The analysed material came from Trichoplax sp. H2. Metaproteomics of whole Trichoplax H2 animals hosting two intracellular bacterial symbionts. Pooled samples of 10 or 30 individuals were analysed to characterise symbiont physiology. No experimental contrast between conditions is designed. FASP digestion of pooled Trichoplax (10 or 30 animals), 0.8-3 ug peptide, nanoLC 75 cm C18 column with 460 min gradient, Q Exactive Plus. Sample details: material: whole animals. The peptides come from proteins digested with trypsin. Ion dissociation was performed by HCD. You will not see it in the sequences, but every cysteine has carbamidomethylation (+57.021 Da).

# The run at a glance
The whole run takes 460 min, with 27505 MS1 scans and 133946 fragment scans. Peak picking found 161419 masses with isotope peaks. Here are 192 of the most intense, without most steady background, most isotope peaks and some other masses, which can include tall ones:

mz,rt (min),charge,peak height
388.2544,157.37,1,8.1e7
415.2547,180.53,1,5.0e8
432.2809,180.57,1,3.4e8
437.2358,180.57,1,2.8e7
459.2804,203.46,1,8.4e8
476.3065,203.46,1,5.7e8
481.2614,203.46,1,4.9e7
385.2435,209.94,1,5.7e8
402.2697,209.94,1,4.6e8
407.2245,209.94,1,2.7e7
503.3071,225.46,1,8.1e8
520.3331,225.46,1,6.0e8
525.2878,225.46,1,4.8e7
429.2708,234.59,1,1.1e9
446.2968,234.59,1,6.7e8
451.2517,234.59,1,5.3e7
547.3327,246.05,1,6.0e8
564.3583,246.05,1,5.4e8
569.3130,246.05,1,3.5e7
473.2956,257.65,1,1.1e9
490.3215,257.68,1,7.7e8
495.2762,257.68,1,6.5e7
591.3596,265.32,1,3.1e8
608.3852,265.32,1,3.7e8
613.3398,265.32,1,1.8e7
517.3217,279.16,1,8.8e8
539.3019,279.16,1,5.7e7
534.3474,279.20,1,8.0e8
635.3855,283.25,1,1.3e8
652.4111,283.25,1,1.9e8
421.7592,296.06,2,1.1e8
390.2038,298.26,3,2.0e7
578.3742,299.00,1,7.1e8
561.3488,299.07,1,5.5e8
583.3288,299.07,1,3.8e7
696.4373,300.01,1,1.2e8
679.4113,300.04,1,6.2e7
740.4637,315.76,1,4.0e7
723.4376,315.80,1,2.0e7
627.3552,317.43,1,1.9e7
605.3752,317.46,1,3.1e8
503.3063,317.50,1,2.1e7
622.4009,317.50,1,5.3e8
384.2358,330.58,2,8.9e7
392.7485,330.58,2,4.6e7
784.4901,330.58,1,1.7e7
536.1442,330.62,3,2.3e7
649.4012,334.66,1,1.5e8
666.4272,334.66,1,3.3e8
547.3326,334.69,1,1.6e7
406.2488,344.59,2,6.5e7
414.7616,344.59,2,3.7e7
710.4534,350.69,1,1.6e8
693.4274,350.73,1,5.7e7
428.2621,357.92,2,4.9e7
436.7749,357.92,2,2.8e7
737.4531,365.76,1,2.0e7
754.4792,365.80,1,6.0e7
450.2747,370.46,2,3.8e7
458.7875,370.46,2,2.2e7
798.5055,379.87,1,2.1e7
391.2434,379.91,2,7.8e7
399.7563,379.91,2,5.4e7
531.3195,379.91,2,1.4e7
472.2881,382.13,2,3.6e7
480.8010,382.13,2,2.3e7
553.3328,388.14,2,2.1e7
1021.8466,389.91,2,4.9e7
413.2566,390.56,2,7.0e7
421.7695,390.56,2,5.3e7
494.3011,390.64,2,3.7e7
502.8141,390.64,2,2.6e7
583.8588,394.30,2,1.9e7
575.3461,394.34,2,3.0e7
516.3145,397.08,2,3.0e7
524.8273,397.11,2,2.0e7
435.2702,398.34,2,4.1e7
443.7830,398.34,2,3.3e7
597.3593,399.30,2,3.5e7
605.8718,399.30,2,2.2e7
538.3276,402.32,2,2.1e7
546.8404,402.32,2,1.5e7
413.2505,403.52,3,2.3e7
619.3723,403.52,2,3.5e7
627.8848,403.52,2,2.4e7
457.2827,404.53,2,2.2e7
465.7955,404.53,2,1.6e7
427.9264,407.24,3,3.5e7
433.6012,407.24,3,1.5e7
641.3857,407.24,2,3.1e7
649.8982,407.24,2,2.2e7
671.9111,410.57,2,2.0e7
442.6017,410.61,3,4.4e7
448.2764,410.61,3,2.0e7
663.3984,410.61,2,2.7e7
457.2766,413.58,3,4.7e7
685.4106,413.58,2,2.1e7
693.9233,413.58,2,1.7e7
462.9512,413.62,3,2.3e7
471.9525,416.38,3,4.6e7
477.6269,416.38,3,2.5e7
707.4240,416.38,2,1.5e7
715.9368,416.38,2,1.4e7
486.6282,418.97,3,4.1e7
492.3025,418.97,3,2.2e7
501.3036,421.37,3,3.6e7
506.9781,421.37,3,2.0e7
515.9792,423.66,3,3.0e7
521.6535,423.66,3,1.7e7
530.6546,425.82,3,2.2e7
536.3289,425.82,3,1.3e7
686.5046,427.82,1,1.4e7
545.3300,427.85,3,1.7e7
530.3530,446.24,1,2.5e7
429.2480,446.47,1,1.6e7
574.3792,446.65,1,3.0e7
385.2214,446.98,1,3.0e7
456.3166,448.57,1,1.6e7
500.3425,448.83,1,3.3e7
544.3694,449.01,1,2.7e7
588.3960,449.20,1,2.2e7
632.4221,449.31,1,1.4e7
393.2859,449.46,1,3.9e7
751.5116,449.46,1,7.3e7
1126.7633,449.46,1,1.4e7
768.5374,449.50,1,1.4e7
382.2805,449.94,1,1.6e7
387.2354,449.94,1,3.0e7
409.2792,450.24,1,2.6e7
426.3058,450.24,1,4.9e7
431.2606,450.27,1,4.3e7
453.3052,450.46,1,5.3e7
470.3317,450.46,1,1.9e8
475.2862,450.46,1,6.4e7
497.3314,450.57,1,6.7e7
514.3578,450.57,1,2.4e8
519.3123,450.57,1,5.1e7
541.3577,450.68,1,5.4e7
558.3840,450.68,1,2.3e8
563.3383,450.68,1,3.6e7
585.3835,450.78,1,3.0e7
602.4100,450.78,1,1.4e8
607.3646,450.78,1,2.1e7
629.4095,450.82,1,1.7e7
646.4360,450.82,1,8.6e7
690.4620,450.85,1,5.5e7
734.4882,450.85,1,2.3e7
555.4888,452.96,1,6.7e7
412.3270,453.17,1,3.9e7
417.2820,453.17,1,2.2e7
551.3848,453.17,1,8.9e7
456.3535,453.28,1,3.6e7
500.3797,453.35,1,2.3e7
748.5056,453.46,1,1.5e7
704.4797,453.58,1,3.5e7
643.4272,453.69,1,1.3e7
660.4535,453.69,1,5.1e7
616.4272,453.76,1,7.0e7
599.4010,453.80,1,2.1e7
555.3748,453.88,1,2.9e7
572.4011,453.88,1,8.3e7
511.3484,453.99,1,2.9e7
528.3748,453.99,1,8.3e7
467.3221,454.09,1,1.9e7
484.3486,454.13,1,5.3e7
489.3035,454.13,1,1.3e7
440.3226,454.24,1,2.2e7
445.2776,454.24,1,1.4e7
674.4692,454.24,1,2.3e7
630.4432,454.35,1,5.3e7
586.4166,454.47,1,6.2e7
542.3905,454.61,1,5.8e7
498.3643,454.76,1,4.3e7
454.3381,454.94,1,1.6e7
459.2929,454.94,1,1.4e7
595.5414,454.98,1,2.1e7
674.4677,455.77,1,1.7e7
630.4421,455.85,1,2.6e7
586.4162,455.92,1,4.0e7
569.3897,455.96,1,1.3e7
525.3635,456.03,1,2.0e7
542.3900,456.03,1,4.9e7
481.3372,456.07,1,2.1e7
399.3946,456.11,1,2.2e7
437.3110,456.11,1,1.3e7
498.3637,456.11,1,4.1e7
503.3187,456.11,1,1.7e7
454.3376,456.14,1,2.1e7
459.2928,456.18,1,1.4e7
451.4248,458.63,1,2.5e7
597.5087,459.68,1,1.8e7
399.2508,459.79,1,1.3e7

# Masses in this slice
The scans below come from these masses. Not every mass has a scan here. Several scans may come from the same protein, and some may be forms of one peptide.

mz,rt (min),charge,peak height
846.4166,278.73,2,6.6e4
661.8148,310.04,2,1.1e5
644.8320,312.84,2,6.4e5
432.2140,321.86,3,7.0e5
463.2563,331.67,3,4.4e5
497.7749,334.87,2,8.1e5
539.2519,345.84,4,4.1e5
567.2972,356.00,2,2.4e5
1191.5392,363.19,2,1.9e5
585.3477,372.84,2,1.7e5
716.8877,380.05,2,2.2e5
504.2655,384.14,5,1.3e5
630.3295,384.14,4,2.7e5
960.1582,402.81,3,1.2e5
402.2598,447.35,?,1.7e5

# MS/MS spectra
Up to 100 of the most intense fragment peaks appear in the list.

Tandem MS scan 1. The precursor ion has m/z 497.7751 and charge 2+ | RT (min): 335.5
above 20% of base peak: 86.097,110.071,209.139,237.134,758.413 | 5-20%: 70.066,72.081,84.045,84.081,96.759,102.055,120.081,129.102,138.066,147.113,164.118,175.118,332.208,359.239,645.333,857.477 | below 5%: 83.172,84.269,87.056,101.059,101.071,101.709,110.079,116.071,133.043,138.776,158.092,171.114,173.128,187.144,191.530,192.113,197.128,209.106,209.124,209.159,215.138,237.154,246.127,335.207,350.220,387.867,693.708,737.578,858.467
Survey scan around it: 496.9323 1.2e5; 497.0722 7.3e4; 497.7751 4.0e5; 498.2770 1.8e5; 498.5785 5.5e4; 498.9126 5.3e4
Likeliest peptide: HVLGNDIAR
Confidence in the match: confident, 99%
Lower-ranked matches: none found
Ions assigned: 110.071 imm. H, 209.139 a2, 758.413 y7, 237.134 b2, 86.097 imm. L/I, 72.081 imm. V, 175.118 y1, 332.208 b3-H2O, 645.333 y6, 359.239 y3, 857.477 y8, 350.220 b3, 171.114 internal LG, 158.092 y1-NH3, 87.056 imm. N

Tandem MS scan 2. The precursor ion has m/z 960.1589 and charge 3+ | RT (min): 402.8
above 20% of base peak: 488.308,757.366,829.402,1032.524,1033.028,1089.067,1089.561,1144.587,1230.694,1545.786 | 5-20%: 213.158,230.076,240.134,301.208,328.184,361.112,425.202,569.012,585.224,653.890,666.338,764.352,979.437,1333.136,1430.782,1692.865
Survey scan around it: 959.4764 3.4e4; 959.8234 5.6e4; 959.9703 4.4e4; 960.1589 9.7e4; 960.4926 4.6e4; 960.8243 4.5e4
Likeliest peptide: VLDNMQIGNSLFDAEGSEIVEKLVEK isolated at M+1
Confidence in the match: probable, 90%
Lower-ranked matches: none found
Ions assigned: 1089.561 y20++ 13C, 1033.028 y19++ 13C, 1089.067 y20++, 1144.587 y21-NH3++, 1032.524 y19++, 1230.694 y11, 488.308 y4, 1545.786 y14, 213.158 b2, 1333.136 y24++, 1430.782 y13, 230.076 internal DN, 328.184 b3, 1692.865 y15, 425.202 b4-NH3

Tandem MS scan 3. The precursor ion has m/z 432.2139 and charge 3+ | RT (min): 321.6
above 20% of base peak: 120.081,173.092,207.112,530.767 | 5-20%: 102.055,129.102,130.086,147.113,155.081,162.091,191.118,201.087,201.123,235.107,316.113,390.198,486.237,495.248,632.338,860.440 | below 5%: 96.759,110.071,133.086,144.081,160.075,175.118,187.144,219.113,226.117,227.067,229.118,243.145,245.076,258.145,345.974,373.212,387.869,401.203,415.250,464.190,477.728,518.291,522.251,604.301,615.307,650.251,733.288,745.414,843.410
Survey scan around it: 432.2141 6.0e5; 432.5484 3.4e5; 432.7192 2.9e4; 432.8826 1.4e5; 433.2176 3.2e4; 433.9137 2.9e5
Likeliest peptide: SFAEDINKNEK
Confidence in the match: confident, 99%
Lower-ranked matches: none found
Ions assigned: 207.112 a2, 120.081 imm. F, 173.092 internal AE-CO, 530.767 y9++, 129.102 y1-H2O, 201.087 internal AE, 316.113 internal AED, 860.440 y7, 235.107 b2, 147.113 y1, 102.055 imm. E, 130.086 y1-NH3, 390.198 y3, 632.338 y5, 201.123 internal DI-CO, 495.248 y8++, 486.237 y8-H2O++, 191.118 internal FA-CO, 745.414 y6, 373.212 y6++, 245.076 internal ED, 219.113 internal FA, 227.067 internal ED-H2O, 243.145 internal NK, 604.301 y10++, 518.291 y4, 843.410 y7-NH3, 258.145 y2-H2O, 229.118 internal DI, 615.307 y5-NH3, 522.251 y9-NH3++

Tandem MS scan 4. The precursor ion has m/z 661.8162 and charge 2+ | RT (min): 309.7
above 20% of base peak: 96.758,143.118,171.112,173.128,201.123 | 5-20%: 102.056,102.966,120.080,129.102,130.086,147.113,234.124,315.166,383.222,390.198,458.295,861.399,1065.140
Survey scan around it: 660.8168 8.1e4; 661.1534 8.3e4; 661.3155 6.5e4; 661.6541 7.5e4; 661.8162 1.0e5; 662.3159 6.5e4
Likeliest peptide: SINFDDIQNEK
Confidence in the match: confident, 99%
Lower-ranked matches: none found
Ions assigned: 173.128 a2, 201.123 b2, 861.399 y7, 129.102 y1-H2O, 120.080 imm. F, 315.166 b3, 147.113 y1, 130.086 y1-NH3, 390.198 y3, 102.056 imm. E

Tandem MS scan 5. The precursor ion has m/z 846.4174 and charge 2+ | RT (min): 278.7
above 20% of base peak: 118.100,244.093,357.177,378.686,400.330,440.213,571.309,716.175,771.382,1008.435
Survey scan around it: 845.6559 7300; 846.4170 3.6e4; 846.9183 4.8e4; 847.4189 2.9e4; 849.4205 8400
Likeliest peptide: N[Deamidated]GAITIIGGGDTATCAAK
Confidence in the match: possible, 60%
Lower-ranked matches: none found
Ions assigned: 1008.435 y11, 440.213 b5-H2O, 244.093 b3, 357.177 b4, 571.309 b6

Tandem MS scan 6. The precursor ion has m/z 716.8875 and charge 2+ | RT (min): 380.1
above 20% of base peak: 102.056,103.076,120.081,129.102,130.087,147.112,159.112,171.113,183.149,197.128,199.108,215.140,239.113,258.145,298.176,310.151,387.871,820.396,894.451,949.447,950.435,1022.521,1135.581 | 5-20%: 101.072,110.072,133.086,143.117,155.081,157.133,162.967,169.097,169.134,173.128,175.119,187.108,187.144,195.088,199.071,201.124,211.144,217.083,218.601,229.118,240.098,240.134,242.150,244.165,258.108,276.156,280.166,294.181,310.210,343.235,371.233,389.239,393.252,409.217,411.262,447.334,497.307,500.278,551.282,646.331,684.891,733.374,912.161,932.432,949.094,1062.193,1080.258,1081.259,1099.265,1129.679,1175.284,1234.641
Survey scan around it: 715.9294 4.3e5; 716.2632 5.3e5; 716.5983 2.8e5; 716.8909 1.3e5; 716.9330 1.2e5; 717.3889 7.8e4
Likeliest peptide: TPVIQTIEEQFK
Confidence in the match: confident, 99%
Lower-ranked matches: none found
Ions assigned: 129.102 y1-H2O, 298.176 b3, 147.112 y1, 102.056 imm. E, 120.081 imm. F, 199.108 b2, 171.113 a2, 130.087 y1-NH3, 894.451 y7, 1022.521 y8, 294.181 y2, 101.072 imm. Q, 551.282 y4, 411.262 b4, 310.210 internal PVI, 280.166 b3-H2O, 393.252 b4-H2O

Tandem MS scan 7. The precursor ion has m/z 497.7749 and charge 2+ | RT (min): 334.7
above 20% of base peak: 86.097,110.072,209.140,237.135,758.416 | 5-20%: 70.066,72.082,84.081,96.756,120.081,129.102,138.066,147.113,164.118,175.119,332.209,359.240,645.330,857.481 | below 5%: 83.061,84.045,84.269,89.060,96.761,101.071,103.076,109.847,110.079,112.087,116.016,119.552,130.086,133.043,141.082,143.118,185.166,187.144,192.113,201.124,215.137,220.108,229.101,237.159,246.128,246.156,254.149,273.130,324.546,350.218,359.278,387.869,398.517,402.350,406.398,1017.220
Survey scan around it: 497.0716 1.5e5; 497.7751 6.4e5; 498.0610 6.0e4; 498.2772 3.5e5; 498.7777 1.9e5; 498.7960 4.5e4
The same precursor as scan 1. The peaks in common include that scan's b2, b3, y1, y3, y6, y7 and y8.
Likeliest peptide: HVLGNDIAR
Confidence in the match: confident, 99%
Lower-ranked matches: none found
Ions assigned: 110.072 imm. H, 209.140 a2, 237.135 b2, 758.416 y7, 86.097 imm. L/I, 175.119 y1, 332.209 b3-H2O, 645.330 y6, 359.240 y3, 857.481 y8, 72.082 imm. V, 112.087 imm. R-NH3, 246.156 y2, 350.218 b3

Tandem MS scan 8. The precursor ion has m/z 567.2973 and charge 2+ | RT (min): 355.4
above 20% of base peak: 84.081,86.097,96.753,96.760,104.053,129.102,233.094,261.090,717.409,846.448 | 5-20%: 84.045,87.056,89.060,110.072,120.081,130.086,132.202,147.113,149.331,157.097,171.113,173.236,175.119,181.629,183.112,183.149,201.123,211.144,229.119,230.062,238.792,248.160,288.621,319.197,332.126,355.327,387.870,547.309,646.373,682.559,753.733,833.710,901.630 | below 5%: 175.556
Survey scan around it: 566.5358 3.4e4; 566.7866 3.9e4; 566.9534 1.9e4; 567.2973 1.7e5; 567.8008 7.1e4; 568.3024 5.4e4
Likeliest peptide: GVMEAVVEATK
Confidence in the match: confident, 99%
Lower-ranked matches: none found
Ions assigned: 129.102 a2, 104.053 imm. M, 717.409 y7, 84.081 imm. K-NH3, 846.448 y8, 233.094 internal ME-CO, 261.090 internal ME, 319.197 y3, 147.113 y1, 201.123 internal VE-CO, 248.160 y2, 547.309 y5, 84.045 imm. E-H2O, 157.097 b2, 646.373 y6, 332.126 internal MEA, 130.086 y1-NH3, 229.119 internal VE, 171.113 internal AV

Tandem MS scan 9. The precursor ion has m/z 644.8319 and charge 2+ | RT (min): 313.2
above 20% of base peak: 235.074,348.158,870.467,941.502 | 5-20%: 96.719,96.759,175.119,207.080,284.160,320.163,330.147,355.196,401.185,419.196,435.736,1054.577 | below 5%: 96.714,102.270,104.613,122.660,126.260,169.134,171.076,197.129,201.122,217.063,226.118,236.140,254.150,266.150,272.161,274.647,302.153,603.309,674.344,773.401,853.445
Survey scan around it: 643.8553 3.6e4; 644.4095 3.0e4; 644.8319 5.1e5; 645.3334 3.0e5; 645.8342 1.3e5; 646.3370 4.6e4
Likeliest peptide: M[Oxidation]SLAPVAGELER
Confidence in the match: confident, 99%
Lower-ranked matches: none found
Ions assigned: 870.467 y8, 235.074 b2, 348.158 b3, 941.502 y9, 419.196 b4, 175.119 y1, 435.736 y8++, 1054.577 y10, 320.163 a3, 330.147 b3-H2O, 355.196 b4-CH4SO, 401.185 b4-H2O, 207.080 a2, 284.160 b3-CH4SO, 603.309 y5, 674.344 y6, 171.076 b2-CH4SO, 272.161 internal SLA, 169.134 internal PV-CO, 217.063 b2-H2O, 254.150 internal SLA-H2O, 853.445 y8-NH3, 201.122 internal SL, 197.129 internal PV

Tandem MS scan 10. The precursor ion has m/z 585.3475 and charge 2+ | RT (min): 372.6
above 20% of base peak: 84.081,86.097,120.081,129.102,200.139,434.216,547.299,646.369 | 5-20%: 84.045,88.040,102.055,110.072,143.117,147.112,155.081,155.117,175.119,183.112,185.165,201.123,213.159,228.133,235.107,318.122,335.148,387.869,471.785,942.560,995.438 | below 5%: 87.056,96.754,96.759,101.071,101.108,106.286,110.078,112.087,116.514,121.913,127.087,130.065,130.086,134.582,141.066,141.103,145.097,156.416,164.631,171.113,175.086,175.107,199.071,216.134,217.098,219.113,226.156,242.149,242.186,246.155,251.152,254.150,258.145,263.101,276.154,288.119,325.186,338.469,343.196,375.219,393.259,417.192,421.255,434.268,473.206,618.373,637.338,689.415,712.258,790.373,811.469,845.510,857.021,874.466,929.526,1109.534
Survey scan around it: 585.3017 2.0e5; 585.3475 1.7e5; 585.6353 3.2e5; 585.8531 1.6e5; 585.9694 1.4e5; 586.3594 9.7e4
Likeliest peptide: NLPGVAALSSKL
Confidence in the match: probable, 90%
Lower-ranked matches: none found
Ions assigned: 86.097 imm. L/I, 200.139 a2, 84.081 imm. K-NH3, 942.560 y10, 471.785 y10++, 228.133 b2, 325.186 b3, 87.056 a1, 689.415 y7, 101.108 imm. K, 254.150 internal PGV, 434.268 y4, 242.186 y2-H2O, 845.510 y9, 343.196 internal AALS, 618.373 y6, 242.149 internal VAA

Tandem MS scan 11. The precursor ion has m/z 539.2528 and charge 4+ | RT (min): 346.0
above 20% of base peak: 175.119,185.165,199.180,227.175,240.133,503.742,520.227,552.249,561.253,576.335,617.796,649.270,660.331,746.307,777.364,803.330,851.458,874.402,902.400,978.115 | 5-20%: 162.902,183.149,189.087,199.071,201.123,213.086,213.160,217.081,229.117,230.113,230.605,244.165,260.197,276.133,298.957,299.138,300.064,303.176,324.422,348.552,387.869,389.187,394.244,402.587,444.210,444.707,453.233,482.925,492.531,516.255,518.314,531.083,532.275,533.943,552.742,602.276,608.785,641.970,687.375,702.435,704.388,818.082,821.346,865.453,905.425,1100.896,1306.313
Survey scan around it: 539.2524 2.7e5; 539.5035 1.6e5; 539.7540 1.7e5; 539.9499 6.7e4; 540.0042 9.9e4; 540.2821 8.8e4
Likeliest peptide: ETFRDDGVIDTQKEGCQR
Confidence in the match: confident, 99%
Lower-ranked matches: none found
Ions assigned: 803.330 b7-H2O, 561.253 y9++, 649.270 y5, 617.796 y10++, 902.400 b8-H2O, 520.227 y4, 503.742 y8++, 175.119 y1, 777.364 y6, 185.165 internal VI-CO, 552.249 y9-H2O++, 746.307 b6-H2O, 821.346 b7, 230.113 internal TQ, 201.123 internal ID-CO, 389.187 y6++, 552.742 y9-NH3++, 229.117 internal ID, 213.086 b2-H2O, 516.255 b4-H2O, 217.081 internal DT, 444.707 y7-NH3++, 608.785 y10-H2O++, 905.425 y7, 199.071 internal DT-H2O, 641.970 y16+++, 444.210 y7-H2O++, 189.087 internal DT-CO, 303.176 y2, 213.160 internal VI

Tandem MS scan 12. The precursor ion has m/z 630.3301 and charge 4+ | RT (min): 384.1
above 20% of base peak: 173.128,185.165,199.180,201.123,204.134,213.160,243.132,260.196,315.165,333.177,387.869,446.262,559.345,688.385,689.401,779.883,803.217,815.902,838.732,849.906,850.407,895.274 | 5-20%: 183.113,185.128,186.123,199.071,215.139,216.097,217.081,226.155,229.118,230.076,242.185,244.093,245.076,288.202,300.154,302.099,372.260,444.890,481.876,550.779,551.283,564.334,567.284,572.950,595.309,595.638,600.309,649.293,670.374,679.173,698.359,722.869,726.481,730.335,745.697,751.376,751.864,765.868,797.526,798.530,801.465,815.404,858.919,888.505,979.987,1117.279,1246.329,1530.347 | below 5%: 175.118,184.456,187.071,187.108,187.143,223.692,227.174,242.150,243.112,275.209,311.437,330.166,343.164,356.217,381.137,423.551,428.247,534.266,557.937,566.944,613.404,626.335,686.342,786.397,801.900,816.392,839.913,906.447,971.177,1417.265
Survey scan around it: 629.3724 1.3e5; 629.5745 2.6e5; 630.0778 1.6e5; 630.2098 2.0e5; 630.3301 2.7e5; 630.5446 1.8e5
Likeliest peptide: FRTEDKVSHVSTGGGASLELLEGK isolated at M+1
Confidence in the match: confident, 99%
Lower-ranked matches: none found
Ions assigned: 688.385 y6, 779.883 b15++, 204.134 y2, 850.407 b17-NH3++, 446.262 y4, 559.345 y5, 333.177 y3, 849.906 b17-H2O++, 815.902 b16++ 13C, 315.165 y3-H2O, 815.404 b16++, 858.919 b17++, 888.505 y8, 801.465 y7, 600.309 b10++, 670.374 y6-H2O, 979.987 b19++, 649.293 b5, 551.283 b9++ 13C, 550.779 b9++, 186.123 y2-H2O, 751.376 b14++, 300.154 internal LEG, 572.950 b17+++, 216.097 internal TGG, 722.869 b13++, 906.447 b18-H2O++, 534.266 b4, 356.217 internal LEL, 428.247 y4-H2O, 187.108 y2-NH3, 330.166 internal SLE

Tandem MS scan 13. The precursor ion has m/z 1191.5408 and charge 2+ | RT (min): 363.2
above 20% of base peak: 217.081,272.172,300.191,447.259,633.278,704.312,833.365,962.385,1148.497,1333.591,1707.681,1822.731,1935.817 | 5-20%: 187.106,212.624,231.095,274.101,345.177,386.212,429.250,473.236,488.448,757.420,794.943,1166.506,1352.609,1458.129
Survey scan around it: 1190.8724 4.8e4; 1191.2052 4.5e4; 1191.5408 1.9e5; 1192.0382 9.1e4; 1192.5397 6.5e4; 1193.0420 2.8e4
Likeliest peptide: SVIFLDDCVGQSVEEACSNPR
Confidence in the match: confident, 99%
Lower-ranked matches: none found
Ions assigned: 1333.591 y12, 1148.497 y10, 272.172 y2, 300.191 b3, 1822.731 y16, 833.365 y7, 704.312 y6, 1707.681 y15, 447.259 b4, 633.278 y5, 1935.817 y17, 962.385 y8, 187.106 b2, 429.250 b4-H2O, 386.212 y3

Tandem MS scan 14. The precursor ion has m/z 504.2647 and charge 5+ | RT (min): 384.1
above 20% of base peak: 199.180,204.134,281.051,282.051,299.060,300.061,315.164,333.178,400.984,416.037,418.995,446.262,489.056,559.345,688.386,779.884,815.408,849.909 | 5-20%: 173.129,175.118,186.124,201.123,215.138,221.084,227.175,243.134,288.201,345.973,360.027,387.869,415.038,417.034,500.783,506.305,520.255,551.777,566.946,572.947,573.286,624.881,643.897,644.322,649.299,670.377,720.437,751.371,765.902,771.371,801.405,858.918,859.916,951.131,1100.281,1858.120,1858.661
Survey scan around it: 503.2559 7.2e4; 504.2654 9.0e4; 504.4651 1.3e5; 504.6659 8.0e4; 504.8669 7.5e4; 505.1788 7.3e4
Likeliest peptide: FRTEDKVSHVSTGGGASLELLEGK
Confidence in the match: probable, 90%
Lower-ranked matches: none found
Ions assigned: 779.884 b15++, 446.262 y4, 815.408 b16++, 315.164 y3-H2O, 204.134 y2, 559.345 y5, 849.909 b17-H2O++, 333.178 y3, 688.386 y6, 751.371 b14++, 573.286 b17+++ 13C, 649.299 b5, 520.255 b15+++, 670.377 y6-H2O, 858.918 b17++, 186.124 y2-H2O, 572.947 b17+++, 771.371 b15-NH3++

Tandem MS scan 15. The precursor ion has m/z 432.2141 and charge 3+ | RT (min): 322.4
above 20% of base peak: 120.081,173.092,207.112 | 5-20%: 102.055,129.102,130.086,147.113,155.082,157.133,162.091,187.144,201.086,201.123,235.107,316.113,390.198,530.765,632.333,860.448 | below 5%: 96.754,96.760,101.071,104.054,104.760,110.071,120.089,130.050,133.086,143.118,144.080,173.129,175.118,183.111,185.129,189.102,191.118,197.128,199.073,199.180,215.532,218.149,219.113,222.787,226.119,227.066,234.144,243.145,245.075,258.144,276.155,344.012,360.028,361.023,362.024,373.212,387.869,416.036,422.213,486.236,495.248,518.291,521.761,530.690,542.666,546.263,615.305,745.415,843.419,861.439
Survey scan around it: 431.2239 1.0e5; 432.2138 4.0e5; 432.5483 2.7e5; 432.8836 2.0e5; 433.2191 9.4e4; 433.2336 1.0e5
Same precursor as scan 3. Shared peaks include scan 3's y3, y4, y5, y6, y6++, y7, y8++ and y9++.
Likeliest peptide: SFAEDINKNEK
Confidence in the match: confident, 99%
Lower-ranked matches: none found
Ions assigned: 207.112 a2, 120.081 imm. F, 173.092 internal AE-CO, 530.765 y9++, 129.102 y1-H2O, 201.086 internal AE, 130.086 y1-NH3, 316.113 internal AED, 147.113 y1, 235.107 b2, 860.448 y7, 390.198 y3, 102.055 imm. E, 632.333 y5, 745.415 y6, 373.212 y6++, 191.118 internal FA-CO, 518.291 y4, 219.113 internal FA, 495.248 y8++, 258.144 y2-H2O, 486.236 y8-H2O++, 843.419 y7-NH3, 521.761 y9-H2O++, 243.145 internal NK, 422.213 y7-NH3++, 615.305 y5-NH3, 276.155 y2, 227.066 internal ED-H2O, 245.075 internal ED

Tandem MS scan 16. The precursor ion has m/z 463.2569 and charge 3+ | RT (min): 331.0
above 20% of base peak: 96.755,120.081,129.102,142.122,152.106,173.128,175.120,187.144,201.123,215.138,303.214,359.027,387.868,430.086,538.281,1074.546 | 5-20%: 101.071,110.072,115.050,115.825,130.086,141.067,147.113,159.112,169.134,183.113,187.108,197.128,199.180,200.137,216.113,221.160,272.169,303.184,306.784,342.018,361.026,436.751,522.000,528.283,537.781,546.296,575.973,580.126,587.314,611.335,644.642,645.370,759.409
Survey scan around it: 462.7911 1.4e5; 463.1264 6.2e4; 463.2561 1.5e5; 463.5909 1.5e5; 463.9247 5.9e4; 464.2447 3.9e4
Likeliest peptide: LTVSDLNVQDKR
Confidence in the match: confident, 99%
Lower-ranked matches: none found
Ions assigned: 303.214 y2, 187.144 a2, 175.120 y1, 1074.546 y9, 215.138 b2, 537.781 y9++, 546.296 y4, 587.314 y10++, 759.409 y6, 645.370 y5, 197.128 b2-H2O, 611.335 b6-H2O, 436.751 y7++, 101.071 imm. Q, 528.283 y4-H2O

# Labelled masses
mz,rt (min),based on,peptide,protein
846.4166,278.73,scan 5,N[Deamidated]GAITIIGGGDTATCAAK (uncertain),"Phosphoglycerate kinase (B3RX85), if the peptide is right"
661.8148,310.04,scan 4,SINFDDIQNEK,Retinol dehydrogenase 14 (B3S538)
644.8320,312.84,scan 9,M[Oxidation]SLAPVAGELER,Phosphoglycerate kinase (B3RX85)
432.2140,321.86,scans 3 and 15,SFAEDINKNEK,Retinol dehydrogenase 14 (B3S538)
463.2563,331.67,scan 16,LTVSDLNVQDKR,Phosphoglycerate kinase (B3RX85)
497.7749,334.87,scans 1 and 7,HVLGNDIAR,DUF985 domain-containing protein (B3SF27)
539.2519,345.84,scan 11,ETFRDDGVIDTQKEGCQR,DUF985 domain-containing protein (B3SF27)
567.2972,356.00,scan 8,GVMEAVVEATK,Phosphoglycerate kinase (B3RX85)
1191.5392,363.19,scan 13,SVIFLDDCVGQSVEEACSNPR,Phosphoglycerate kinase (B3RX85)
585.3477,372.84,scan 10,NLPGVAALSSKL,Phosphoglycerate kinase (B3RX85)
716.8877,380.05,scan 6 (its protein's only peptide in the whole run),TPVIQTIEEQFK,Twinfilin (B3RUU2) (rests on one peptide)
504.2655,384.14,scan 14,FRTEDKVSHVSTGGGASLELLEGK,Phosphoglycerate kinase (B3RX85)
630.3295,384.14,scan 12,FRTEDKVSHVSTGGGASLELLEGK isolated at M+1,Phosphoglycerate kinase (B3RX85)
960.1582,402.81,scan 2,VLDNMQIGNSLFDAEGSEIVEKLVEK isolated at M+1,Phosphoglycerate kinase (B3RX85)
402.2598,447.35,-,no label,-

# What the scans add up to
- Scans 1, 7 and 11: 2 peptides of DUF985 domain-containing protein (TRIADDRAFT_34849, B3SF27, Trichoplax adhaerens). These scans cover residues 25-42 and 92-100 of its 165 residues.
- Scans 2, 8, 9, 10, 12, 13, 14 and 16: 7 peptides of Phosphoglycerate kinase (TRIADDRAFT_63295, B3RX85, Trichoplax adhaerens). These scans cover residues 4-15, 73-84, 89-109, 244-269, 351-361 and 380-415 of its 415 residues. Scan 5 may belong here too.
- Scans 3, 4 and 15: 2 peptides of Retinol dehydrogenase 14 (TRIADDRAFT_28989, B3S538, Trichoplax adhaerens). These scans cover residues 92-102 and 167-177 of its 306 residues.